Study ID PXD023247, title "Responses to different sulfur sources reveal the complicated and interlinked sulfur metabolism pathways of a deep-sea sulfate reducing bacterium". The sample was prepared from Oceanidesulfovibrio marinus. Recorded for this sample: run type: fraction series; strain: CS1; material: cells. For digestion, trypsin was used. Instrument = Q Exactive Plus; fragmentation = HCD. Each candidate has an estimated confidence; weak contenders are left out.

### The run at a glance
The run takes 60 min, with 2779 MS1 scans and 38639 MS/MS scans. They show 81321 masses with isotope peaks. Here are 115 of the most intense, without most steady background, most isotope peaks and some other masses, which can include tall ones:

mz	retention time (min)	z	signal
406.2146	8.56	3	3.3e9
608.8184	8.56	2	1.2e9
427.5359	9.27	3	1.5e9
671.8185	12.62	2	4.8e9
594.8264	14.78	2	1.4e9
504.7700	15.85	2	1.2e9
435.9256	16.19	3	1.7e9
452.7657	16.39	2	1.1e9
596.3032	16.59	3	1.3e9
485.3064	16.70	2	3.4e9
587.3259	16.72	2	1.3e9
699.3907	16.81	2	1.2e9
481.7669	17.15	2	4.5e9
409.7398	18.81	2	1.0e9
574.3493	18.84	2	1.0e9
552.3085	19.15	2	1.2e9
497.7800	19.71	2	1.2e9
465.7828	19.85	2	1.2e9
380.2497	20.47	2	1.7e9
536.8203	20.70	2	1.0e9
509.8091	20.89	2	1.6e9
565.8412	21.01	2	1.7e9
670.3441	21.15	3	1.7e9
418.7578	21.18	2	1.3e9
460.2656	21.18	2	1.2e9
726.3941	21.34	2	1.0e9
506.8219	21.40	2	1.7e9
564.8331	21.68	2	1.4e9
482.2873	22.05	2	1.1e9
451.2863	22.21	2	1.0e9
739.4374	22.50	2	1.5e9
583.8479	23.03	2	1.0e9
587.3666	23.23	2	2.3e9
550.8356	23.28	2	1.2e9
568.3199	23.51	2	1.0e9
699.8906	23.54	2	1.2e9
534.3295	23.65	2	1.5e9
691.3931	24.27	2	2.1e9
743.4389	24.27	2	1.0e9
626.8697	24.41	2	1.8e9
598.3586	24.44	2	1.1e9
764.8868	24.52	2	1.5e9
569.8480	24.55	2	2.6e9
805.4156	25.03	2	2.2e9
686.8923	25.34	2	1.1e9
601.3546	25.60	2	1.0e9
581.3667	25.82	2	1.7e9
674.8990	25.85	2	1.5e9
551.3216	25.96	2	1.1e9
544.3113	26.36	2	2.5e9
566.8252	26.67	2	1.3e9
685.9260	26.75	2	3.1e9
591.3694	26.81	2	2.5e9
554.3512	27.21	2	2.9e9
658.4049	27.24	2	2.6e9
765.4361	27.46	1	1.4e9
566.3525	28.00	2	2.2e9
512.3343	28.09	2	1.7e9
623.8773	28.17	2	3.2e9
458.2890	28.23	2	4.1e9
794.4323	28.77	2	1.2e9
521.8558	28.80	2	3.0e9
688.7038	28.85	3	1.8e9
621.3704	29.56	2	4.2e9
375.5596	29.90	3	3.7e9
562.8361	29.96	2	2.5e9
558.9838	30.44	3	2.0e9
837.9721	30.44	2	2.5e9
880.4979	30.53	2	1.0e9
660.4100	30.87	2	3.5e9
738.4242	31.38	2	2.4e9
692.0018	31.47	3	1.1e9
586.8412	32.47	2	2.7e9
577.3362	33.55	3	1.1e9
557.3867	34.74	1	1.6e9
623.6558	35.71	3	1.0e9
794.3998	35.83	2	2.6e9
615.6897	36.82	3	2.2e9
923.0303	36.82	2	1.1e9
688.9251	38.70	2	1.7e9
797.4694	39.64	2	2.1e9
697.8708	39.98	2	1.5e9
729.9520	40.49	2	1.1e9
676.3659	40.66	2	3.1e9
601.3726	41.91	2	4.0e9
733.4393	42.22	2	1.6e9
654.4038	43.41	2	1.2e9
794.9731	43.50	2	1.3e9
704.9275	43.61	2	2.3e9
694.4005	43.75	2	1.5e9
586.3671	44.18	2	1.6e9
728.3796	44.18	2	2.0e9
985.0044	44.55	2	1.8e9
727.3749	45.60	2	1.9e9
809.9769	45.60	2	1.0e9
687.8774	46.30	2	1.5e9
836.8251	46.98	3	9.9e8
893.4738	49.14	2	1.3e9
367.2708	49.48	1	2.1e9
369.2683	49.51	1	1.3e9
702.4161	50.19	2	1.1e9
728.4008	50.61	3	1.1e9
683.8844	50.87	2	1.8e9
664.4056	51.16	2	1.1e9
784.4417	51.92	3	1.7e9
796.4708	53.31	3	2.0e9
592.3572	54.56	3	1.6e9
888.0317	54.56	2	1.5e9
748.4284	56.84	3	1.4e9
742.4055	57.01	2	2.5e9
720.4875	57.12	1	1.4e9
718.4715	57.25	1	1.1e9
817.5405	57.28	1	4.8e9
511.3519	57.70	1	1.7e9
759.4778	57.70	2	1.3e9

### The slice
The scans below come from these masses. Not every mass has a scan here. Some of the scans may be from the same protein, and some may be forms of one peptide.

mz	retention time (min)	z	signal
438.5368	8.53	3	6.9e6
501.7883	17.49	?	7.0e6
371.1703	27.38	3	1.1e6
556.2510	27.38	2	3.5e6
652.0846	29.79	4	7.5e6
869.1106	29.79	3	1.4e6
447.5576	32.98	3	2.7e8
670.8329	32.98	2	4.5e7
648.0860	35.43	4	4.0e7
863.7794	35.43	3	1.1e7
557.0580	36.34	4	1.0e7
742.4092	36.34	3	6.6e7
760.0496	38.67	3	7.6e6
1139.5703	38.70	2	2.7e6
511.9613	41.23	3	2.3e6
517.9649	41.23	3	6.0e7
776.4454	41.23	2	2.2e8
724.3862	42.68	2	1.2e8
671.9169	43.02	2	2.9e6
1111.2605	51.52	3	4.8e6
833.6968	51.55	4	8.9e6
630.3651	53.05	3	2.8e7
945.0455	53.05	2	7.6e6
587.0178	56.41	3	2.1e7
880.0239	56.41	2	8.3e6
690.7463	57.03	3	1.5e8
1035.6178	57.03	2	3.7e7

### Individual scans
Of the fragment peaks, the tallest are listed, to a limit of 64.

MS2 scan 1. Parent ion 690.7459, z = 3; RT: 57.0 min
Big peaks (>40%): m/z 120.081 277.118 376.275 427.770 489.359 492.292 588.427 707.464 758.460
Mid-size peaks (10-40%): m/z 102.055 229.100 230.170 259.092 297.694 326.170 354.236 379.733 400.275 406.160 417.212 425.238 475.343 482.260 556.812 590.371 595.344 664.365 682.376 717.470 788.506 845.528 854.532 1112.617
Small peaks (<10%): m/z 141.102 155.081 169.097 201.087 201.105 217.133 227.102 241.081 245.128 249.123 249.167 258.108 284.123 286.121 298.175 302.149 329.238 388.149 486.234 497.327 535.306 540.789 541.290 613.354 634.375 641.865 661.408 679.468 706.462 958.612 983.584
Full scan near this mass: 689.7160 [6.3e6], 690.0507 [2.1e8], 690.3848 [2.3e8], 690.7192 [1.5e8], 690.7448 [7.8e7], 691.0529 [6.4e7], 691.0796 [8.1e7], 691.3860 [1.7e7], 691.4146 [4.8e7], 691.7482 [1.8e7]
Labelled peaks: y1 +K(tmt) = 376.275; y2 +I = 489.359; y3 +V = 588.427; y4 +E = 717.470; y5 +A = 788.506; y6 +G = 845.528; y7 +L = 958.612; b1 +(tmt)-V = 329.238; b2 +A = 400.275; b3 +P = 497.327; b5 +PI = 707.464; b6 +F = 854.532; b7 +E = 983.584; b8 +E = 1112.617; a5 = 679.468; AP-28 internal = 141.102; AP internal = 169.097; AE internal = 201.087; EE-18 internal = 241.081; FE-28 internal = 249.123; GAE internal = 258.108; EE internal = 259.092; FE internal = 277.118; FEE-18 internal = 388.149; FEE internal = 406.160; imm E = 102.055; imm F = 120.081; intact tag = 230.170
Proposed peptides:
* (tmt)-VAPPIFEELGAEVIK(tmt) 0.99
Source protein: Phosphoglucosamine mutase (glmM, A0ABX6NFN6)

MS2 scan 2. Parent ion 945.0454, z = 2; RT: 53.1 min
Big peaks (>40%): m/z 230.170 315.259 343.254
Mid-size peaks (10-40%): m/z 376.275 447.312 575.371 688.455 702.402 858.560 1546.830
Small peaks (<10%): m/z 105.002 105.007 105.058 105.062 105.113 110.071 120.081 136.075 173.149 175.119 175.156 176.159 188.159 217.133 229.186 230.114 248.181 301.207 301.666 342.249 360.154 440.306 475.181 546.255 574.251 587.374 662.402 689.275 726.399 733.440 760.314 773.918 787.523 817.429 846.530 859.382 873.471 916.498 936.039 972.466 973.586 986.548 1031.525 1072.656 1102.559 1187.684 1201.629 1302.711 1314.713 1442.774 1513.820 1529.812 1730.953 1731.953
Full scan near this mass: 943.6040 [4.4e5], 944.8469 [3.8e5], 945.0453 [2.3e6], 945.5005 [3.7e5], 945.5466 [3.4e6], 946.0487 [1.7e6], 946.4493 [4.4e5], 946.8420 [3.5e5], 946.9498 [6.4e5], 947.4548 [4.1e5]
Labelled peaks: y1 +K(tmt) = 376.275; y2 +A = 447.312; y3 +Q = 575.371; y4 +I = 688.455; y5 +V = 787.523; y6 +A = 858.560; y7 +D = 973.586; y8 +V = 1072.656; y9 +D = 1187.684; y10 +D = 1302.711; y12 +PF = 1546.830; y12^2 = 773.918; b1 +(tmt)-I = 343.254; b2 +P = 440.306; b3 +F = 587.374; b4 +D = 702.402; b5 +D = 817.429; b6 +V = 916.498; b7 +D = 1031.525; b8 +A = 1102.559; b9 +V = 1201.629; b10 +I = 1314.713; b11 +Q = 1442.774; b12 +A = 1513.820; y12-17 = 1529.812; a1 = 315.259; precursor-18^2 = 936.039; PFD internal = 360.154; PFDD internal = 475.181; PFDDV internal = 574.251; PFDDVD internal = 689.275; imm F = 120.081; intact tag = 230.170
Proposed peptides:
* (tmt)-IPFDDVDAVIQAK(tmt) 0.99
Source protein: Phosphoglucosamine mutase (glmM, A0ABX6NFN6)

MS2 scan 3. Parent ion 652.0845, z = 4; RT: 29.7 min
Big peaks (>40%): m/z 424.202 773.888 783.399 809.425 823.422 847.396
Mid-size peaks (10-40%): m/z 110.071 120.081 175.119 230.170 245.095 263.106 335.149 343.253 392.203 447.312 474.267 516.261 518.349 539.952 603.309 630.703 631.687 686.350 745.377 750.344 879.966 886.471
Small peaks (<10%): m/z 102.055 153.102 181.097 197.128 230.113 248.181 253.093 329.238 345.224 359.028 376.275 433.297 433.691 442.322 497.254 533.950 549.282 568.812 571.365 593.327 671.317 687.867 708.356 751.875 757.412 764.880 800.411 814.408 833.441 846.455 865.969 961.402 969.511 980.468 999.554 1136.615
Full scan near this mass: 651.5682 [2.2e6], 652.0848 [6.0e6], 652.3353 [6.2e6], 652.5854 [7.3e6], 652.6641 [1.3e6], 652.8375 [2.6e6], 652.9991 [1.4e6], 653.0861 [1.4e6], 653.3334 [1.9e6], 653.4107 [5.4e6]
Labelled peaks: y1 +R = 175.119; y3 +VA = 345.224; y4 +E = 474.267; y5 +E = 603.309; y6 +M(ox) = 750.344; y7 +P = 847.396; y7^2 = 424.202; b1 +(tmt)-V = 329.238; b2 +L = 442.322; b3 +E = 571.365; b6 +EGE = 886.471; b7 +I = 999.554; b8 +H = 1136.615; b8^2 = 568.812; b10^2 +TH = 687.867; b11^2 +D = 745.377; b11^3 = 497.254; b12^2 +G = 773.888; b12^3 = 516.261; b13^2 +V = 823.422; b13^3 = 549.282; b14^2 +I = 879.966; y6-64 = 686.350; y7-64 = 783.399; y7-64^2 = 392.203; b12-18^2 = 764.880; PM(ox) internal = 245.095; HD internal = 253.093; imm E = 102.055; imm H = 110.071; intact tag = 230.170
Proposed peptides:
* (tmt)-VLEEGEIHTHDGVIPM(ox)EEVAR 0.99
Source protein: tRNA (adenine(58)-N(1))-methyltransferase TrmI (DQK91_10115, A0A6P1ZGX2)

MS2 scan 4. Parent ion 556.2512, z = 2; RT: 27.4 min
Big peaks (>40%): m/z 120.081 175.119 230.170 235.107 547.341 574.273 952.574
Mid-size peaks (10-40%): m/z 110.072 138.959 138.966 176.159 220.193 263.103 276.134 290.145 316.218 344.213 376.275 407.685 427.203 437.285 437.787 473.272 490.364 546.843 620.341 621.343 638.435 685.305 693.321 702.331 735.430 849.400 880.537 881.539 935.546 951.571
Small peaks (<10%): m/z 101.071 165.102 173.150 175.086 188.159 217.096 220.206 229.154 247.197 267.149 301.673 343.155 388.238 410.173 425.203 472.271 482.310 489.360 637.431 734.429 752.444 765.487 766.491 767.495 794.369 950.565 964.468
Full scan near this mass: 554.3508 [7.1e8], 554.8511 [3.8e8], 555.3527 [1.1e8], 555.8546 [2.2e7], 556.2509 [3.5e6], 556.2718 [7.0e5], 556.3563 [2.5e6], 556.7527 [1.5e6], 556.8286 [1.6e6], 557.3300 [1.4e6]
Labelled peaks: y1 +R = 175.119; y2 +D = 290.145; y3 +H = 427.203; y4 +F = 574.273; y5 +Q = 702.331; y6 +F = 849.400; y6^2 = 425.203; b2 +DF = 263.103; b3 +F = 410.173; y5-17^2 = 343.155; a2 = 235.107; imm Q = 101.071; imm H = 110.072; imm F = 120.081
Proposed peptides:
* DFFQFHDR 0.99
Source protein: Probable periplasmic serine endoprotease DegP-like (DQK91_06545, A0A6P1ZJX4)

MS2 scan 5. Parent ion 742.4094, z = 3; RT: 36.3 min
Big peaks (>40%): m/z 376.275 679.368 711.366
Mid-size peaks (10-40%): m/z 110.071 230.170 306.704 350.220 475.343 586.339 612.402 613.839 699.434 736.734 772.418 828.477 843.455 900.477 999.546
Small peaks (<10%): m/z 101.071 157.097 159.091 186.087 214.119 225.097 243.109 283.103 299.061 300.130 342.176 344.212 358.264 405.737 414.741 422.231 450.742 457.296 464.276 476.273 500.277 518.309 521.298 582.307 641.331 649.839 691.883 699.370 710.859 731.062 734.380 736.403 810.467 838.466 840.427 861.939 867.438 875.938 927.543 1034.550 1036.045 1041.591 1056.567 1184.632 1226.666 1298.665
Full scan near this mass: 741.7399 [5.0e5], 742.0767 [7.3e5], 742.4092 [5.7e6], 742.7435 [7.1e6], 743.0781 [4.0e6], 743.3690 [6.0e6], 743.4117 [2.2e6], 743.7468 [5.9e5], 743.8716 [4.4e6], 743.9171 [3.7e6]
Labelled peaks: y1 +K(tmt) = 376.275; y2 +V = 475.343; y3 +H = 612.402; y3^2 = 306.704; y4 +S = 699.434; y4^2 = 350.220; y5 +E = 828.477; y5^2 = 414.741; y6 +V = 927.543; y6^2 = 464.276; y7 +N = 1041.591; y7^2 = 521.298; y9 +GQ = 1226.666; y9^2 = 613.839; y11^2 +GV = 691.883; b1 +(tmt)-N = 344.212; b2 +L = 457.296; b3 +E = 586.339; b4 +W = 772.418; b5 +A = 843.455; b6 +G = 900.477; b7 +V = 999.546; b8 +G = 1056.567; b9 +Q = 1184.632; b10 +N = 1298.665; b14^2 = 875.938; y1-18 = 358.264; y5-18 = 810.467; y5-18^2 = 405.737; precursor-18^3 = 736.403; precursor-17^3 = 736.734; GV internal = 157.097; GQ internal = 186.087; NV internal = 214.119; SH internal = 225.097; QN internal = 243.109; GQN internal = 300.130; QNV internal = 342.176; imm Q = 101.071; imm H = 110.071; imm W = 159.091; intact tag = 230.170
Proposed peptides:
* (tmt)-NLEWAGVGQNVESHVK(tmt) 0.99
Source protein: tRNA (adenine(58)-N(1))-methyltransferase TrmI (DQK91_10115, A0A6P1ZGX2)

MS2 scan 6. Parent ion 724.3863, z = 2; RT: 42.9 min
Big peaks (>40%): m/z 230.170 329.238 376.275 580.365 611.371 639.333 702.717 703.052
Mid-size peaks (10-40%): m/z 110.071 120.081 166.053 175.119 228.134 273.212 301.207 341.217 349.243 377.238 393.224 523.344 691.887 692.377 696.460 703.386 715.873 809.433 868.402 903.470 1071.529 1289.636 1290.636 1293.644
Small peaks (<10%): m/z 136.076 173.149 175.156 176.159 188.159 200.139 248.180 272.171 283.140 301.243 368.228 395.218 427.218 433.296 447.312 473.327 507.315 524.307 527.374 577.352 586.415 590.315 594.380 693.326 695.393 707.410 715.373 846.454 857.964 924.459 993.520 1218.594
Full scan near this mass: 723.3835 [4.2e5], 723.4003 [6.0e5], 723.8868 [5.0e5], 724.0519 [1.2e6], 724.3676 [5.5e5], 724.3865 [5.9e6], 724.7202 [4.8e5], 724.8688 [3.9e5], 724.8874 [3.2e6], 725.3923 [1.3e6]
Labelled peaks: y1 +K(tmt) = 376.275; y2 +F = 523.344; y3 +G = 580.365; y4 +D = 695.393; y5 +N = 809.433; y6 +D = 924.459; y7 +F = 1071.529; b1 +(tmt)-F = 377.238; b2 +F = 524.307; b3 +D = 639.333; b5 +ND = 868.402; a1 = 349.243; precursor-18^2 = 715.373; precursor-17^2 = 715.873; imm F = 120.081; intact tag = 230.170
Proposed peptides:
* (tmt)-FFDNDGFK(tmt) 0.99
Source protein: Phosphoglucosamine mutase (glmM, A0ABX6NFN6)

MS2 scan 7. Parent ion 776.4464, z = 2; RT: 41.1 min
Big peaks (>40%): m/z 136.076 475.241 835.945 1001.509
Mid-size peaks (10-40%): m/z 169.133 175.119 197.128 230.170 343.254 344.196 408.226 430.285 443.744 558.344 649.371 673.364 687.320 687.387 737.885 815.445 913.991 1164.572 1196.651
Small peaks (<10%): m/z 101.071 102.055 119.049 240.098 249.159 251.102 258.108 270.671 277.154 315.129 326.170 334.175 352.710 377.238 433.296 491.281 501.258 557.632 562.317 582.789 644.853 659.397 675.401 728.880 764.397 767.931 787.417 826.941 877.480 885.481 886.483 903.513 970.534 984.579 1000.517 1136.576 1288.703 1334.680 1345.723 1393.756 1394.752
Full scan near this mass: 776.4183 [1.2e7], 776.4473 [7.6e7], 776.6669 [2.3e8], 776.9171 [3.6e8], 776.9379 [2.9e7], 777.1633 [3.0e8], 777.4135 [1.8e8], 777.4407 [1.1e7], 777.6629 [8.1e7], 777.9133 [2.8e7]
Labelled peaks: y2 +GK(tmt) = 433.296; y4 +SE = 649.371; y5 +D = 764.397; y6 +L = 877.480; b1 +(tmt)-F = 377.238; b2 +N = 491.281; b3 +A = 562.317; b4 +I = 675.401; b6 +LD = 903.513; b6-17 = 886.483; precursor-17^2 = 767.931; imm E = 102.055; intact tag = 230.170
Proposed peptides:
* (tmt)-FNAILDSEGK(tmt) 0.90
Source protein: Probable periplasmic serine endoprotease DegP-like (DQK91_06545, A0A6P1ZJX4)
Another precursor seems to contribute: (tmt)-LSQEQADYIGVPVEGPFK(tmt)PDHYR, charge 4, m/z 776.66; its peaks: y1 = 175.119; b2 = 430.285; y3 = 475.241; b3 = 558.344; y5 = 687.320; b4 = 687.387; b5 = 815.445; b7 = 1001.509; b8 = 1164.572; y8 = 1288.703; b10 = 1334.680; y9 = 1345.723

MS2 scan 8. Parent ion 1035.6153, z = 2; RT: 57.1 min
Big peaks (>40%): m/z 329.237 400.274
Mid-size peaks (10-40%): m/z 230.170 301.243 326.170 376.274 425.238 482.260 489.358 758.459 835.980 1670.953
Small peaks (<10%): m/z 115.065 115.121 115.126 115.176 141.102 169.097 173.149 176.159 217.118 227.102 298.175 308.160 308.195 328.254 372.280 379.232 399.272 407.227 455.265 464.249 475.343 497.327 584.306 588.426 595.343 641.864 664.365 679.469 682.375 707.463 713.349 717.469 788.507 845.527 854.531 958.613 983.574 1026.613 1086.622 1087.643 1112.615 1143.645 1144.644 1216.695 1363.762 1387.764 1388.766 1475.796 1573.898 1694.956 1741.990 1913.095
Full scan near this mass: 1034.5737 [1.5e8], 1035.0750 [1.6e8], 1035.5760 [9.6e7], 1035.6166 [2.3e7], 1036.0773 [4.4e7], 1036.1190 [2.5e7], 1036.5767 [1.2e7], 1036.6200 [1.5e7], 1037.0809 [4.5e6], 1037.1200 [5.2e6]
Same neutral mass as scan 1, in a different charge state and at about the same time. The peaks in common include that scan's b8, y1, y2, y3, y4, y5, y6 and y7.
Labelled peaks: y1 +K(tmt) = 376.274; y2 +I = 489.358; y3 +V = 588.426; y4 +E = 717.469; y5 +A = 788.507; y6 +G = 845.527; y7 +L = 958.613; y8 +E = 1087.643; y9 +E = 1216.695; y10 +F = 1363.762; y12 +PI = 1573.898; y13 +P = 1670.953; y13^2 = 835.980; y14 +A = 1741.990; b1 +(tmt)-V = 329.237; b2 +A = 400.274; b3 +P = 497.327; b5 +PI = 707.463; b6 +F = 854.531; b7 +E = 983.574; b8 +E = 1112.615; b14 = 1694.956; a1 = 301.243; a2 = 372.280; a5 = 679.469; precursor-18^2 = 1026.613; AP-28 internal = 141.102; AP internal = 169.097; PPI internal = 308.195; APPI internal = 379.232; PPIF internal = 455.265; PPIFE internal = 584.306; PPIFEE internal = 713.349; intact tag = 230.170
Proposed peptides:
* (tmt)-VAPPIFEELGAEVIK(tmt) 0.99
Source protein: Phosphoglucosamine mutase (glmM, A0ABX6NFN6)

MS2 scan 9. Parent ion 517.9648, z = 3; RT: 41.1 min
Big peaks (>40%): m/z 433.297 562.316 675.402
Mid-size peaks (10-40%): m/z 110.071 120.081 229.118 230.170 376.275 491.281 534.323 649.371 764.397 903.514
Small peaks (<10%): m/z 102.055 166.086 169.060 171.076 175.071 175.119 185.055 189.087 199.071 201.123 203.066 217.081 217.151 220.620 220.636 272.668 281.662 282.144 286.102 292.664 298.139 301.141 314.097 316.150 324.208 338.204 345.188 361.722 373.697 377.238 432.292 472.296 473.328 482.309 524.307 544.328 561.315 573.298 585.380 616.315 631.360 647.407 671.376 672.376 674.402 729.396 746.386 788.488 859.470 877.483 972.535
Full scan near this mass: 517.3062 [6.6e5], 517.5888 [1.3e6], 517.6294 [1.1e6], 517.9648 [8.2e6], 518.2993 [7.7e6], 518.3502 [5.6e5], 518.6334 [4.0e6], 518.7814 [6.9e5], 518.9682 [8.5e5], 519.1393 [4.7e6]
Same neutral mass as scan 7, in a different charge state and at about the same time. Recurring here: that scan's b2, b3, b4, b6, y2, y4, y5 and y6.
Labelled peaks: y1 +K(tmt) = 376.275; y2 +G = 433.297; y2^2 = 217.151; y4 +SE = 649.371; y5 +D = 764.397; y6 +L = 877.483; b1 +(tmt)-F = 377.238; b2 +N = 491.281; b3 +A = 562.316; b4 +I = 675.402; b5 +L = 788.488; b6 +D = 903.514; y3-18 = 544.328; y3-18^2 = 272.668; y4-18 = 631.360; y5-18 = 746.386; y5-18^2 = 373.697; y6-18 = 859.470; b7-18 = 972.535; a3 = 534.323; a4 = 647.407; DS-28 internal = 175.071; DS-18 internal = 185.055; SE-28 internal = 189.087; SE-18 internal = 199.071; LD-28 internal = 201.123; DS internal = 203.066; SE internal = 217.081; LD internal = 229.118; LDS-18 internal = 298.139; LDS internal = 316.150; imm E = 102.055; imm F = 120.081; intact tag = 230.170
Proposed peptides:
* (tmt)-FNAILDSEGK(tmt) 0.99
Source protein: Probable periplasmic serine endoprotease DegP-like (DQK91_06545, A0A6P1ZJX4)

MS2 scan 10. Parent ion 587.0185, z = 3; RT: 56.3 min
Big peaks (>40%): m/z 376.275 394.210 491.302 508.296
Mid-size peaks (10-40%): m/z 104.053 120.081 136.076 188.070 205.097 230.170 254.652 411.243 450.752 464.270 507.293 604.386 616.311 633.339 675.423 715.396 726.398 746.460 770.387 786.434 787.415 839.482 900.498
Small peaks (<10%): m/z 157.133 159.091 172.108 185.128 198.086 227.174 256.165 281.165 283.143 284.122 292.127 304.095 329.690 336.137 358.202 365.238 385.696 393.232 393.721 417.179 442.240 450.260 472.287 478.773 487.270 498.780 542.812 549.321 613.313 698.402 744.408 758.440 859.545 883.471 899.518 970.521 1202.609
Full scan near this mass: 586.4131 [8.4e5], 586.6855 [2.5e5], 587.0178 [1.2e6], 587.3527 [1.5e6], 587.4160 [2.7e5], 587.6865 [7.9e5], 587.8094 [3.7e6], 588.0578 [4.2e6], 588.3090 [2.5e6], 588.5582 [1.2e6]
Labelled peaks: y1 +K(tmt) = 376.275; y4 +GLE = 675.423; y5 +A = 746.460; y6 +L = 859.545; b5 = 787.415; b6 +L = 900.498; b5-17 = 770.387; b6-17 = 883.471; intact tag = 230.170
Proposed peptides:
* (tmt)-NQVSELLAGLEK(tmt) 0.90
Source protein: tRNA (adenine(58)-N(1))-methyltransferase TrmI (DQK91_10115, A0A6P1ZGX2)

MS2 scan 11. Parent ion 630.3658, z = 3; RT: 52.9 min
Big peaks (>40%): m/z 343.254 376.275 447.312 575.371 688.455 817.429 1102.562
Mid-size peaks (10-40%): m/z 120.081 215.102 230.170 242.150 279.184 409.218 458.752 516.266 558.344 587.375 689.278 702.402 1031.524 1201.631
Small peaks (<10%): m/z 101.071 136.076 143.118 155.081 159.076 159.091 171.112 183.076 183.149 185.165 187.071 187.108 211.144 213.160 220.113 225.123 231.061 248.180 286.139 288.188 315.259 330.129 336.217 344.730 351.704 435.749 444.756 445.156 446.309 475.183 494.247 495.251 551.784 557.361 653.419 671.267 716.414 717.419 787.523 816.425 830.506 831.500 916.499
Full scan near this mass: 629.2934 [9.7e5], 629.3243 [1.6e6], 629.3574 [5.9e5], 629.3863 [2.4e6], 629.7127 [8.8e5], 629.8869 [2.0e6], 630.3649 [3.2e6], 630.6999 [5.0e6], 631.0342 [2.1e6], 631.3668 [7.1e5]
Same neutral mass as scan 2, in a different charge state and at about the same time. Recurring here: scan 2's b7, b8, b9, y1, y2, y3, y4 and y5.
Labelled peaks: y1 +K(tmt) = 376.275; y2 +A = 447.312; y3 +Q = 575.371; y3^2 = 288.188; y4 +I = 688.455; y4^2 = 344.730; y5 +V = 787.523; b1 +(tmt)-I = 343.254; b3 +PF = 587.375; b4 +D = 702.402; b5 +D = 817.429; b6 +V = 916.499; b7 +D = 1031.524; b8 +A = 1102.562; b9 +V = 1201.631; y3-18 = 557.361; y3-17 = 558.344; y4-17^2 = 336.217; a1 = 315.259; AV-28 internal = 143.118; DA-28 internal = 159.076; AV internal = 171.112; VI-28 internal = 185.165; DA internal = 187.071; DV-28 internal = 187.108; VI internal = 213.160; DV internal = 215.102; DD internal = 231.061; IQ internal = 242.150; VDA internal = 286.139; DDV internal = 330.129; DDVD internal = 445.156; PFDD internal = 475.183; PFDDVD internal = 689.278; imm Q = 101.071; imm F = 120.081; intact tag = 230.170
Proposed peptides:
* (tmt)-IPFDDVDAVIQAK(tmt) 0.99
Source protein: Phosphoglucosamine mutase (glmM, A0ABX6NFN6)

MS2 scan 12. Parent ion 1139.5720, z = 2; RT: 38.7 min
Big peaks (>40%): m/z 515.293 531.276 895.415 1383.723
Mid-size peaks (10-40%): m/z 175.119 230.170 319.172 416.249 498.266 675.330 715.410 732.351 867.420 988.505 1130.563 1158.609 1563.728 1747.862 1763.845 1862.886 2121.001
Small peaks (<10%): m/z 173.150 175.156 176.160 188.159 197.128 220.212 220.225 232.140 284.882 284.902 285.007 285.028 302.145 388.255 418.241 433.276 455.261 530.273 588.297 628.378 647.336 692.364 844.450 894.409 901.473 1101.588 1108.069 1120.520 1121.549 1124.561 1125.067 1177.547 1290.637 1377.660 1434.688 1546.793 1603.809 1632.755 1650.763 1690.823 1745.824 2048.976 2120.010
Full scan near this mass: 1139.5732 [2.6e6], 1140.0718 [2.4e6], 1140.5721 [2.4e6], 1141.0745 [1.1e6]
Labelled peaks: y1 +R = 175.119; y2 +G = 232.140; y3 +S = 319.172; y4 +V = 418.241; y5 +P = 515.293; y6 +I = 628.378; y7 +S = 715.410; y8 +E = 844.450; y9 +G = 901.473; y10 +S = 988.505; y11 +L = 1101.588; y12 +G = 1158.609; y14 +PQ = 1383.723; y14^2 = 692.364; y15 +Y = 1546.793; y16 +G = 1603.809; y17 +S = 1690.823; y18 +G = 1747.862; y19 +D = 1862.886; b1 +(tmt)-W = 416.249; b2 +D = 531.276; b3 +G = 588.297; b4 +S = 675.330; b5 +G = 732.351; b6 +Y = 895.415; b8 +PQ = 1120.520; b9 +G = 1177.547; b10 +L = 1290.637; b11 +S = 1377.660; b12 +G = 1434.688; b13 +E = 1563.728; b14 +S = 1650.763; b15 +I = 1763.845; y3-17 = 302.145; y5-17 = 498.266; b14-18 = 1632.755; b15-18 = 1745.824; a1 = 388.255; a4 = 647.336; a6 = 867.420; precursor-18^2 = 1130.563; PV internal = 197.128; intact tag = 230.170
Proposed peptides:
* (tmt)-WDGSGYPQGLSGESIPVSGR 0.99
Source protein: Response regulator (DQK91_14390, A0A6P1ZDE0)

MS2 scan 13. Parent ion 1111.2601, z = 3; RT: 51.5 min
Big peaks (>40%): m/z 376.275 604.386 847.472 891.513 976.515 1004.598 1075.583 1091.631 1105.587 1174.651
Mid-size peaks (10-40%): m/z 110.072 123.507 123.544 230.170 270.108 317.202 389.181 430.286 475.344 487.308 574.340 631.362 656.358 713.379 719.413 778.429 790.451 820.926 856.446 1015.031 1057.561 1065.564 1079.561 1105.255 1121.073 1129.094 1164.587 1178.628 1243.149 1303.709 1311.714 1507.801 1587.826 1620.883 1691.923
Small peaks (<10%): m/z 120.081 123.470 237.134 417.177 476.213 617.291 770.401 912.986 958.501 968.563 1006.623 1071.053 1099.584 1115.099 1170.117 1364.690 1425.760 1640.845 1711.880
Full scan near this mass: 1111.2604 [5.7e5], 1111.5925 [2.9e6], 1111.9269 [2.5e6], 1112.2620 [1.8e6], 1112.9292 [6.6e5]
Labelled peaks: y1 +K(tmt) = 376.275; y2 +V = 475.344; y3 +E = 604.386; y4 +D = 719.413; y5 +A = 790.451; y6 +G = 847.472; y7 +E = 976.515; y8 +V = 1075.583; y9 +V = 1174.651; y10 +H = 1311.714; y10^2 = 656.358; y11 +N = 1425.760; y11^2 = 713.379; y12^2 +N = 770.401; y13 +T = 1640.845; y13^2 = 820.926; y14 +A = 1711.880; y14^2 = 856.446; y15^2 +I = 912.986; y17^2 +GF = 1015.031; y19^2 +PD = 1121.073; y20^2 +S = 1164.587; b1 +(tmt)-S = 317.202; b2 +L = 430.286; b3 +G = 487.308; b4 +S = 574.340; b5 +G = 631.362; b6 +F = 778.429; b7 +I = 891.513; b8 +I = 1004.598; b9 +S = 1091.631; b11 +PD = 1303.709; b13 +GF = 1507.801; b14 +I = 1620.883; b15 +A = 1691.923; b19^2 = 1079.561; b20^2 +V = 1129.094; b21^2 +V = 1178.628; b22^2 +E = 1243.149; b25^2 +GAD = 1364.690; y7-18 = 958.501; b19-17^2 = 1071.053; b21-17^2 = 1170.117; precursor-18^3 = 1105.255; precursor-17^3 = 1105.587; HV internal = 237.134; PDG internal = 270.108; PDGF internal = 417.177; imm H = 110.072; imm F = 120.081; intact tag = 230.170
Proposed peptides:
* (tmt)-SLGSGFIISPDGFIATNNHVVEGADEVK(tmt) 0.99
Source protein: Probable periplasmic serine endoprotease DegP-like (DQK91_06545, A0A6P1ZJX4)

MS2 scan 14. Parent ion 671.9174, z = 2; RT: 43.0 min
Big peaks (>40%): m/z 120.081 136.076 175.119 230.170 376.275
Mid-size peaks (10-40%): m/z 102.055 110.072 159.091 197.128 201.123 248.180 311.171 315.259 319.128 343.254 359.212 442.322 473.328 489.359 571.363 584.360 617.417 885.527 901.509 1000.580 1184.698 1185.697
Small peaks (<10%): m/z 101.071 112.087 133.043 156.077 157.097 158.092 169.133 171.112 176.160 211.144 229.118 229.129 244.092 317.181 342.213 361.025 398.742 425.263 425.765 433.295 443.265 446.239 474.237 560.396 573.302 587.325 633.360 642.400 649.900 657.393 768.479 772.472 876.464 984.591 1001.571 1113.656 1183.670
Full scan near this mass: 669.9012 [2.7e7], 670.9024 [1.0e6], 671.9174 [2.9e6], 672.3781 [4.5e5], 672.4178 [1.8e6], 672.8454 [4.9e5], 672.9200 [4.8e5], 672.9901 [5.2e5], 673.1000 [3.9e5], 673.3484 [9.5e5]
Labelled peaks: y1 +R = 175.119; y8 = 772.472; y9 +E = 901.509; y10 +V = 1000.580; b1 +(tmt)-L = 343.254; b2 +V = 442.322; b3 +E = 571.363; b4 +A = 642.400; b7 +TAA = 885.527; b8 +V = 984.591; y1-17 = 158.092; y2-17 = 229.129; y3-17 = 342.213; a1 = 315.259; imm E = 102.055; imm R-17 = 112.087; intact tag = 230.170
Proposed peptides:
* (tmt)-LVEATAAVLAR 0.99
Source protein: TetR family transcriptional regulator (DQK91_13590, A0A6P1ZF84)

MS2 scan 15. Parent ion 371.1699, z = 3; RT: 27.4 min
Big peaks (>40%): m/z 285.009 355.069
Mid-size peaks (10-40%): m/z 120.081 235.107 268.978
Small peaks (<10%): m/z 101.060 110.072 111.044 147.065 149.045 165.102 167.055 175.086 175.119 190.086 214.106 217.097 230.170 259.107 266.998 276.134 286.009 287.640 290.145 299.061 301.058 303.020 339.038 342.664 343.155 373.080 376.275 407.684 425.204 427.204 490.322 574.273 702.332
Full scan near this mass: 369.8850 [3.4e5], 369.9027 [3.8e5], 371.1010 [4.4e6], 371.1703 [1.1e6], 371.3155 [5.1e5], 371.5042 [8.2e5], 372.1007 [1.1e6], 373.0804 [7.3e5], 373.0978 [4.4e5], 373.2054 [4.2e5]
The same neutral mass as scan 4, in a different charge state and at about the same time. The peaks in common include that scan's y1, y2, y3, y4, y5 and y6^2.
Labelled peaks: y1 +R = 175.119; y2 +D = 290.145; y3 +H = 427.204; y3^2 = 214.106; y4 +F = 574.273; y4^2 = 287.640; y5 +Q = 702.332; y6^2 +F = 425.204; y5-18^2 = 342.664; y5-17^2 = 343.155; a2 = 235.107; imm H = 110.072; imm F = 120.081
Proposed peptides:
* DFFQFHDR 0.90
Source protein: Probable periplasmic serine endoprotease DegP-like (DQK91_06545, A0A6P1ZJX4)

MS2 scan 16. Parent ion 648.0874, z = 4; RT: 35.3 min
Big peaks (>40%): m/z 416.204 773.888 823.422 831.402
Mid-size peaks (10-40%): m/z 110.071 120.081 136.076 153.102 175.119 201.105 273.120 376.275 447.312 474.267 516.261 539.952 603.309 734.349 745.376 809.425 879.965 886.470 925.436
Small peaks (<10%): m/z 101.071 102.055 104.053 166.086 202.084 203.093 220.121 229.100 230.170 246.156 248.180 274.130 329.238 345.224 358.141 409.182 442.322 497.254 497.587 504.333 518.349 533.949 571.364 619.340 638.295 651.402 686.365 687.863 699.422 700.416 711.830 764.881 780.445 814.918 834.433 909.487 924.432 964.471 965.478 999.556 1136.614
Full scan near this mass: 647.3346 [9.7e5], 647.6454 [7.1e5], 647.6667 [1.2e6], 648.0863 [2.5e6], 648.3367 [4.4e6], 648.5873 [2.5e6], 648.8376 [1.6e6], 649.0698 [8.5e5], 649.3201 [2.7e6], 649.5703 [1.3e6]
Against scan 3, this peptide measures about 15.99 Da lighter. Shared peaks include that scan's b12^2, b12^3, b13^2, b14^2, y1, y3, y4 and y5. Moved by the same mass, divided by the ion's charge: that scan's y6 to 734.349, y7 to 831.402, y7^2 to 416.204.
Labelled peaks: y1 +R = 175.119; y2 +A = 246.156; y3 +V = 345.224; y4 +E = 474.267; y5 +E = 603.309; y6 +M = 734.349; y7 +P = 831.402; y7^2 = 416.204; b1 +(tmt)-V = 329.238; b2 +L = 442.322; b3 +E = 571.364; b6 +EGE = 886.470; b7 +I = 999.556; b8 +H = 1136.614; b9^2 +T = 619.340; b10^2 +H = 687.863; b11^2 +D = 745.376; b11^3 = 497.254; b12^2 +G = 773.888; b12^3 = 516.261; b13^2 +V = 823.422; b14^2 +I = 879.965; b12-18^2 = 764.881; PM-28 internal = 201.105; PM internal = 229.100; PME internal = 358.141; HDGV internal = 409.182; imm E = 102.055; imm M = 104.053; imm H = 110.071; intact tag = 230.170; b11^3+i = 497.587
Proposed peptides:
* (tmt)-VLEEGEIHTHDGVIPMEEVAR 0.99
Source protein: tRNA (adenine(58)-N(1))-methyltransferase TrmI (DQK91_10115, A0A6P1ZGX2)

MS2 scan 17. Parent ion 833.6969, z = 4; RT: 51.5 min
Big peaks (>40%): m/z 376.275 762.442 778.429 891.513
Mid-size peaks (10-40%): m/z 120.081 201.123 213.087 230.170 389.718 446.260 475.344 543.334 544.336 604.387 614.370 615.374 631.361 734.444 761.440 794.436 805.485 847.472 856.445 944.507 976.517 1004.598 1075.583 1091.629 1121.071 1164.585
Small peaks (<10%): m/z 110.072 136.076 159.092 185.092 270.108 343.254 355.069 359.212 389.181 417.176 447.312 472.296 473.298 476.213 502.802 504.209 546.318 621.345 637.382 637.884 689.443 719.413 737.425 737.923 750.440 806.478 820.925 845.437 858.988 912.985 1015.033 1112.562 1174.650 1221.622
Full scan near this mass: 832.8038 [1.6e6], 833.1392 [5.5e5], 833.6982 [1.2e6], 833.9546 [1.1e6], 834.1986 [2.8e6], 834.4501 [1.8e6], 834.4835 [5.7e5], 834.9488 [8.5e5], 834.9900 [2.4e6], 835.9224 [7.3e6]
The same neutral mass as scan 13, in a different charge state and at about the same time. Recurring here: that scan's y8, y9, y13^2, y14^2, y15^2, y17^2, y19^2 and y20^2.
Labelled peaks: y1 +K(tmt) = 376.275; y2 +V = 475.344; y3 +E = 604.387; y4 +D = 719.413; y6 +GA = 847.472; y7 +E = 976.517; y8 +V = 1075.583; y9 +V = 1174.650; y13^2 = 820.925; y14^2 +A = 856.445; y15^2 +I = 912.985; y17^2 +GF = 1015.033; y19^2 +PD = 1121.071; y20^2 +S = 1164.585; b5 = 631.361; b6 +F = 778.429; b7 +I = 891.513; b8 +I = 1004.598; b9 +S = 1091.629; y19-17^2 = 1112.562; a6 = 750.440; SP internal = 185.092; IS internal = 201.123; PD internal = 213.087; PDG internal = 270.108; PDGF internal = 417.176; imm H = 110.072; imm F = 120.081; intact tag = 230.170
Proposed peptides:
* (tmt)-SLGSGFIISPDGFIATNNHVVEGADEVK(tmt) 0.98
Source protein: Probable periplasmic serine endoprotease DegP-like (DQK91_06545, A0A6P1ZJX4)

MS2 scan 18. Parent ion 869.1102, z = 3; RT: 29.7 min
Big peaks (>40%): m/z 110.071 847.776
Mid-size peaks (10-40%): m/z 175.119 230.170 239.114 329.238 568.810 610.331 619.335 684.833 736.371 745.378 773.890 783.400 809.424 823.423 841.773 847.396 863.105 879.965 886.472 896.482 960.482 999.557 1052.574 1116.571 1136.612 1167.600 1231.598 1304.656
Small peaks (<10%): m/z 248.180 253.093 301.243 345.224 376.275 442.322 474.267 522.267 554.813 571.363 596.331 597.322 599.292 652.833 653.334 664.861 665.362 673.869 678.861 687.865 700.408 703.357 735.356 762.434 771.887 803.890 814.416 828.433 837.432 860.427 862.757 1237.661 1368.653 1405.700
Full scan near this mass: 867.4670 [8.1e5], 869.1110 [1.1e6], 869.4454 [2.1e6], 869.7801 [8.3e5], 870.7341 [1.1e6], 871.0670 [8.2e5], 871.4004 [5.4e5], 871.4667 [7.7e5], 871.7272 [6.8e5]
Same neutral mass as scan 3, at another charge and at about the same time. Recurring here: that scan's b11^2, b12^2, b13^2, b14^2, y1, y3, y4 and y7.
Labelled peaks: y1 +R = 175.119; y3 +VA = 345.224; y4 +E = 474.267; y7 +PM(ox)E = 847.396; y8 +I = 960.482; y10 +GV = 1116.571; y11 +D = 1231.598; y12 +H = 1368.653; y12^2 = 684.833; y13^2 +T = 735.356; y14^2 +H = 803.890; y15^2 +I = 860.427; b1 +(tmt)-V = 329.238; b2 +L = 442.322; b3 +E = 571.363; b4 +E = 700.408; b6 +GE = 886.472; b7 +I = 999.557; b8 +H = 1136.612; b8^2 = 568.810; b9 +T = 1237.661; b9^2 = 619.335; b10^2 +H = 687.865; b11^2 +D = 745.378; b12^2 +G = 773.890; b13^2 +V = 823.423; b14^2 +I = 879.965; y7-64 = 783.400; y8-64 = 896.482; y10-64 = 1052.574; y11-64 = 1167.600; y12-64 = 1304.656; y12-64^2 = 652.833; y13-64 = 1405.700; y13-64^2 = 703.357; y14-64^2 = 771.887; y15-64^2 = 828.433; b9-18^2 = 610.331; b10-18^2 = 678.861; b11-18^2 = 736.371; b13-18^2 = 814.416; a1 = 301.243; precursor-64^3 = 847.776; precursor-18^3 = 863.105; HT internal = 239.114; HD internal = 253.093; imm H = 110.071; intact tag = 230.170; y12-64^2+i = 653.334
Proposed peptides:
* (tmt)-VLEEGEIHTHDGVIPM(ox)EEVAR 0.99
Source protein: tRNA (adenine(58)-N(1))-methyltransferase TrmI (DQK91_10115, A0A6P1ZGX2)

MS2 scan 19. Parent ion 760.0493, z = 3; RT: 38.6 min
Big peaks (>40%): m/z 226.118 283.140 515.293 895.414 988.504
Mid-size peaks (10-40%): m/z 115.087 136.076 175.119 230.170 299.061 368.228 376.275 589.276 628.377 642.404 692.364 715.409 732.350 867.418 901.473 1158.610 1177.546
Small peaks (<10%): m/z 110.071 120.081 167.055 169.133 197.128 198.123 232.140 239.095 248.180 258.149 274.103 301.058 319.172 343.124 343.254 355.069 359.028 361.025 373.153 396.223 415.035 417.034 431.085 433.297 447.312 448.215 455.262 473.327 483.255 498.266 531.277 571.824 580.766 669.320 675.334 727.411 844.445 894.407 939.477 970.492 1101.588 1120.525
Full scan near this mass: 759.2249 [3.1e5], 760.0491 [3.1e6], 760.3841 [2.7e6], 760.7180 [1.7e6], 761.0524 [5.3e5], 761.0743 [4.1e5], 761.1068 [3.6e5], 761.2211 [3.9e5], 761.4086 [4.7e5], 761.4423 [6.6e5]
The same neutral mass as scan 12, in a different charge state and at about the same time. Recurring here: that scan's y6, y7, y8, y9, y10, y11, y12 and y14^2.
Labelled peaks: y1 +R = 175.119; y2 +G = 232.140; y3 +S = 319.172; y5 +PV = 515.293; y5^2 = 258.149; y6 +I = 628.377; y7 +S = 715.409; y8 +E = 844.445; y9 +G = 901.473; y10 +S = 988.504; y11 +L = 1101.588; y12 +G = 1158.610; y14^2 +PQ = 692.364; b2 +(tmt)-WD = 531.277; b4 +GS = 675.334; b5 +G = 732.350; b6 +Y = 895.414; b8 +PQ = 1120.525; b9 +G = 1177.546; y5-17 = 498.266; y10-18 = 970.492; a6 = 867.418; PV-28 internal = 169.133; PV internal = 197.128; PQ-28 internal = 198.123; PQ internal = 226.118; SGE internal = 274.103; PQG internal = 283.140; PQGL internal = 396.223; PQGLS internal = 483.255; imm Y = 136.076; intact tag = 230.170
Proposed peptides:
* (tmt)-WDGSGYPQGLSGESIPVSGR 0.99
Source protein: Response regulator (DQK91_14390, A0A6P1ZDE0)

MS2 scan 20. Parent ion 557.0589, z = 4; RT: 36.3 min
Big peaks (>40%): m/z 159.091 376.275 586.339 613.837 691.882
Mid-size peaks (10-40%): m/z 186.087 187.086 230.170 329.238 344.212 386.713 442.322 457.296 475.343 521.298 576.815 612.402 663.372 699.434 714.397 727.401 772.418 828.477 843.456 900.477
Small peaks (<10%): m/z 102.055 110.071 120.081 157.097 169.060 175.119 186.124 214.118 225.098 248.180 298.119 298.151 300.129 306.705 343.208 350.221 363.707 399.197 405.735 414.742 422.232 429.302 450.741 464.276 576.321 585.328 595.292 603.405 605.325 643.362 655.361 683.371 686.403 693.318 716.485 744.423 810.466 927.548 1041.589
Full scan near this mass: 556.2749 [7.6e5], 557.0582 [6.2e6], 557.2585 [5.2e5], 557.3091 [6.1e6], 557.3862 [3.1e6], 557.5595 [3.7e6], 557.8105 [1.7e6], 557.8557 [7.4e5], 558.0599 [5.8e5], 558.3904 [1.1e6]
Same neutral mass as scan 5, at another charge and at about the same time. Shared peaks include scan 5's y5, y5^2, y6, y6^2, y7, y7^2, y9^2 and y11^2.
Labelled peaks: y1 +K(tmt) = 376.275; y2 +V = 475.343; y3 +H = 612.402; y3^2 = 306.705; y4 +S = 699.434; y4^2 = 350.221; y5 +E = 828.477; y5^2 = 414.742; y6 +V = 927.548; y6^2 = 464.276; y7 +N = 1041.589; y7^2 = 521.298; y8^2 +Q = 585.328; y9^2 +G = 613.837; y10^2 +V = 663.372; y11^2 +G = 691.882; y12^2 +A = 727.401; b1 +(tmt)-N = 344.212; b2 +L = 457.296; b3 +E = 586.339; b4 +W = 772.418; b5 +A = 843.456; b6 +G = 900.477; y5-18 = 810.466; y5-18^2 = 405.735; y8-18^2 = 576.321; y8-17^2 = 576.815; y9-17^2 = 605.325; y11-17^2 = 683.371; a2 = 429.302; a4 = 744.423; GV internal = 157.097; GQ internal = 186.087; NV-28 internal = 186.124; NV internal = 214.118; SH internal = 225.098; GQN internal = 300.129; VGQN internal = 399.197; imm E = 102.055; imm H = 110.071; imm W = 159.091; intact tag = 230.170
Proposed peptides:
* (tmt)-NLEWAGVGQNVESHVK(tmt) 0.99
Source protein: tRNA (adenine(58)-N(1))-methyltransferase TrmI (DQK91_10115, A0A6P1ZGX2)

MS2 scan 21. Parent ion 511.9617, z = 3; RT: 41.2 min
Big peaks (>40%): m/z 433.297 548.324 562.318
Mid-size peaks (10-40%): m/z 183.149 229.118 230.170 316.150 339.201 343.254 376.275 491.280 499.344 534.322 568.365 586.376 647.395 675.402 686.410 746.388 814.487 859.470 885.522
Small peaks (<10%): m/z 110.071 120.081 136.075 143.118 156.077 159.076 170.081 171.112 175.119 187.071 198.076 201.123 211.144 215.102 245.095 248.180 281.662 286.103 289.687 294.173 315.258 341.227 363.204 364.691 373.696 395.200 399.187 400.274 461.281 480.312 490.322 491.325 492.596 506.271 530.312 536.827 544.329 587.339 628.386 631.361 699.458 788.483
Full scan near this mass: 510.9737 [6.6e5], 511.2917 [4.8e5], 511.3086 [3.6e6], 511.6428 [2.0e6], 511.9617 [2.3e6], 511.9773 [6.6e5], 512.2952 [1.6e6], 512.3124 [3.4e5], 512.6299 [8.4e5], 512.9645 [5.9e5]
Compared with scan 9, this peptide measures about 18.01 Da lighter. Shared peaks include scan 9's b2, b3, b4, b5, y1 and y2. Moved by the same mass: that scan's y4 to 631.361, y5 to 746.388, y6 to 859.470.
Labelled peaks: y1 +K(tmt) = 376.275; y2 +G = 433.297; y3 +E(-h2o) = 544.329; y4 +S = 631.361; y5 +D = 746.388; y5^2 = 373.696; y6 +L = 859.470; b2 +(tmt)-FN = 491.280; b3 +A = 562.318; b4 +I = 675.402; b5 +L = 788.483; y5-18^2 = 364.691; a3 = 534.322; LDS internal = 316.150; imm F = 120.081; intact tag = 230.170
Proposed peptides:
* (tmt)-FNAILDSE(-h2o)GK(tmt) 0.50
* (tmt)-FNAILDS(-h2o)EGK(tmt) 0.30
* (tmt)-FNAILD(-h2o)SEGK(tmt) 0.05
Source protein: Probable periplasmic serine endoprotease DegP-like (DQK91_06545, A0A6P1ZJX4)

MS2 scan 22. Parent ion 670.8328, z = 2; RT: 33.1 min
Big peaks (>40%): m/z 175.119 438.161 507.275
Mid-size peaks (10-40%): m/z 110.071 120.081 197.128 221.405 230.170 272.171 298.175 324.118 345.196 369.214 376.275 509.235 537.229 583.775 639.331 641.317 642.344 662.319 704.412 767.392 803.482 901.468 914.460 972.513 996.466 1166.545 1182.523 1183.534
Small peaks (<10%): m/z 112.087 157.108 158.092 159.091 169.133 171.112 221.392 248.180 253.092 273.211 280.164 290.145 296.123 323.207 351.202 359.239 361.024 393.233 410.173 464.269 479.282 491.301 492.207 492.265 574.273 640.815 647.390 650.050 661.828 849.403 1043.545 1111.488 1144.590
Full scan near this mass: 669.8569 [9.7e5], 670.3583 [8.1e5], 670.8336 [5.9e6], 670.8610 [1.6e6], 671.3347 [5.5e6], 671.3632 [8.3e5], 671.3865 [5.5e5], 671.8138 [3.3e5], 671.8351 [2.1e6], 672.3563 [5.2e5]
Compared with scan 15, this peptide measures about 229.16 Da heavier. Recurring here: scan 15's y1, y2 and y4.
Labelled peaks: y1 +R = 175.119; y2 +D = 290.145; y4 +FH = 574.273; y6 +FQ = 849.403; y7 +F = 996.466; b1 +(tmt)-D = 345.196; b2 +F = 492.265; b3 +F = 639.331; b4 +Q = 767.392; b5 +F = 914.460; b7 +HD = 1166.545; b7^2 = 583.775; y1-18 = 157.108; y1-17 = 158.092; a2 = 464.269; precursor-18^2 = 661.828; precursor-17^2 = 662.319; imm H = 110.071; imm R-17 = 112.087; imm F = 120.081; intact tag = 230.170
Proposed peptides:
* (tmt)-DFFQFHDR 0.99
Source protein: Probable periplasmic serine endoprotease DegP-like (DQK91_06545, A0A6P1ZJX4)

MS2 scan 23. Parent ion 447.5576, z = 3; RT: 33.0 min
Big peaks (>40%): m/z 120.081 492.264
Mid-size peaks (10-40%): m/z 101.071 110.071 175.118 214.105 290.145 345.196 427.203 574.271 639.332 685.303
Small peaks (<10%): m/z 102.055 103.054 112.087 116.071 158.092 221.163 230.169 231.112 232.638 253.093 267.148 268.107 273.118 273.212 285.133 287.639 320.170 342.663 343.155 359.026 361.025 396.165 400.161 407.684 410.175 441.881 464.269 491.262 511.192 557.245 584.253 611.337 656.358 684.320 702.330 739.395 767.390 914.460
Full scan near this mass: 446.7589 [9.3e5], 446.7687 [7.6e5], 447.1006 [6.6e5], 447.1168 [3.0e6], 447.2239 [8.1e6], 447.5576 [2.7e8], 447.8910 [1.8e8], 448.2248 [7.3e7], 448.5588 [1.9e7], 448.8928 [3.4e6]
Same neutral mass as scan 22, at another charge and at about the same time. Shared peaks include scan 22's b1, b2, b3, b4, b5, y1, y2 and y4.
Labelled peaks: y1 +R = 175.118; y2 +D = 290.145; y3 +H = 427.203; y3^2 = 214.105; y4 +F = 574.271; y4^2 = 287.639; y5 +Q = 702.330; b1 +(tmt)-D = 345.196; b2 +F = 492.264; b3 +F = 639.332; b4 +Q = 767.390; b5 +F = 914.460; y1-17 = 158.092; y2-17 = 273.118; y3-17 = 410.175; y4-17 = 557.245; y5-18 = 684.320; y5-17 = 685.303; y5-18^2 = 342.663; y5-17^2 = 343.155; a2 = 464.269; a3 = 611.337; a4 = 739.395; precursor-17^3 = 441.881; HD internal = 253.093; FH internal = 285.133; FHD internal = 400.161; imm Q = 101.071; imm H = 110.071; imm R-17 = 112.087; imm F = 120.081; intact tag = 230.169
Proposed peptides:
* (tmt)-DFFQFHDR 0.99
Source protein: Probable periplasmic serine endoprotease DegP-like (DQK91_06545, A0A6P1ZJX4)

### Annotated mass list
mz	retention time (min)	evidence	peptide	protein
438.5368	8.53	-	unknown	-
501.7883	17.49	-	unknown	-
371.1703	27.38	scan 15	DFFQFHDR	Probable periplasmic serine endoprotease DegP-like (A0A6P1ZJX4)
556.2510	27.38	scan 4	DFFQFHDR	Probable periplasmic serine endoprotease DegP-like (A0A6P1ZJX4)
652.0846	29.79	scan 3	(tmt)-VLEEGEIHTHDGVIPM(ox)EEVAR	tRNA (adenine(58)-N(1))-methyltransferase TrmI (A0A6P1ZGX2)
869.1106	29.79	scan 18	(tmt)-VLEEGEIHTHDGVIPM(ox)EEVAR	tRNA (adenine(58)-N(1))-methyltransferase TrmI (A0A6P1ZGX2)
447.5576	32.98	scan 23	(tmt)-DFFQFHDR	Probable periplasmic serine endoprotease DegP-like (A0A6P1ZJX4)
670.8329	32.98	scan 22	(tmt)-DFFQFHDR	Probable periplasmic serine endoprotease DegP-like (A0A6P1ZJX4)
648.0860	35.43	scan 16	(tmt)-VLEEGEIHTHDGVIPMEEVAR	tRNA (adenine(58)-N(1))-methyltransferase TrmI (A0A6P1ZGX2)
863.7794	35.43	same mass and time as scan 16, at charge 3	(tmt)-VLEEGEIHTHDGVIPMEEVAR	tRNA (adenine(58)-N(1))-methyltransferase TrmI (A0A6P1ZGX2)
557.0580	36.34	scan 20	(tmt)-NLEWAGVGQNVESHVK(tmt)	tRNA (adenine(58)-N(1))-methyltransferase TrmI (A0A6P1ZGX2)
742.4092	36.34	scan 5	(tmt)-NLEWAGVGQNVESHVK(tmt)	tRNA (adenine(58)-N(1))-methyltransferase TrmI (A0A6P1ZGX2)
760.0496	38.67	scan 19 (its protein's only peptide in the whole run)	(tmt)-WDGSGYPQGLSGESIPVSGR	Response regulator (A0A6P1ZDE0) (rests on one peptide)
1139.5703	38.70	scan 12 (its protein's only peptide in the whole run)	(tmt)-WDGSGYPQGLSGESIPVSGR	Response regulator (A0A6P1ZDE0) (rests on one peptide)
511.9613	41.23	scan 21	(tmt)-FNAILDSE(-h2o)GK(tmt) (site uncertain)	Probable periplasmic serine endoprotease DegP-like (A0A6P1ZJX4)
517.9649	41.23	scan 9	(tmt)-FNAILDSEGK(tmt)	Probable periplasmic serine endoprotease DegP-like (A0A6P1ZJX4)
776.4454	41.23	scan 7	(tmt)-FNAILDSEGK(tmt)	Probable periplasmic serine endoprotease DegP-like (A0A6P1ZJX4)
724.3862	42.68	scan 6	(tmt)-FFDNDGFK(tmt)	glmM
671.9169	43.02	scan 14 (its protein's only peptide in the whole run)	(tmt)-LVEATAAVLAR	TetR family transcriptional regulator (A0A6P1ZF84) (rests on one peptide)
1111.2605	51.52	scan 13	(tmt)-SLGSGFIISPDGFIATNNHVVEGADEVK(tmt)	Probable periplasmic serine endoprotease DegP-like (A0A6P1ZJX4)
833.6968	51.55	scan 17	(tmt)-SLGSGFIISPDGFIATNNHVVEGADEVK(tmt)	Probable periplasmic serine endoprotease DegP-like (A0A6P1ZJX4)
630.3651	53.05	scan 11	(tmt)-IPFDDVDAVIQAK(tmt)	glmM
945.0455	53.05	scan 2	(tmt)-IPFDDVDAVIQAK(tmt)	glmM
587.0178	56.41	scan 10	(tmt)-NQVSELLAGLEK(tmt)	tRNA (adenine(58)-N(1))-methyltransferase TrmI (A0A6P1ZGX2)
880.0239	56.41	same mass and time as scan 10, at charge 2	(tmt)-NQVSELLAGLEK(tmt)	tRNA (adenine(58)-N(1))-methyltransferase TrmI (A0A6P1ZGX2)
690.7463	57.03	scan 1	(tmt)-VAPPIFEELGAEVIK(tmt)	glmM
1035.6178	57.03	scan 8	(tmt)-VAPPIFEELGAEVIK(tmt)	glmM

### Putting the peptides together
- Scans 1, 2, 6, 8 and 11: 3 peptides of Phosphoglucosamine mutase (glmM, A0ABX6NFN6). These scans cover residues 113-120, 192-206 and 386-398 of its 450 residues.
- Scans 3, 5, 10, 16, 18 and 20: 3 peptides of tRNA (adenine(58)-N(1))-methyltransferase TrmI (DQK91_10115, A0A6P1ZGX2). These scans cover residues 24-44, 140-155 and 201-212 of its 312 residues.
- Scans 4, 7, 9, 13, 15, 17, 21, 22 and 23: 3 peptides of Probable periplasmic serine endoprotease DegP-like (DQK91_06545, A0A6P1ZJX4). These scans cover residues 74-81, 109-136 and 463-472 of its 495 residues.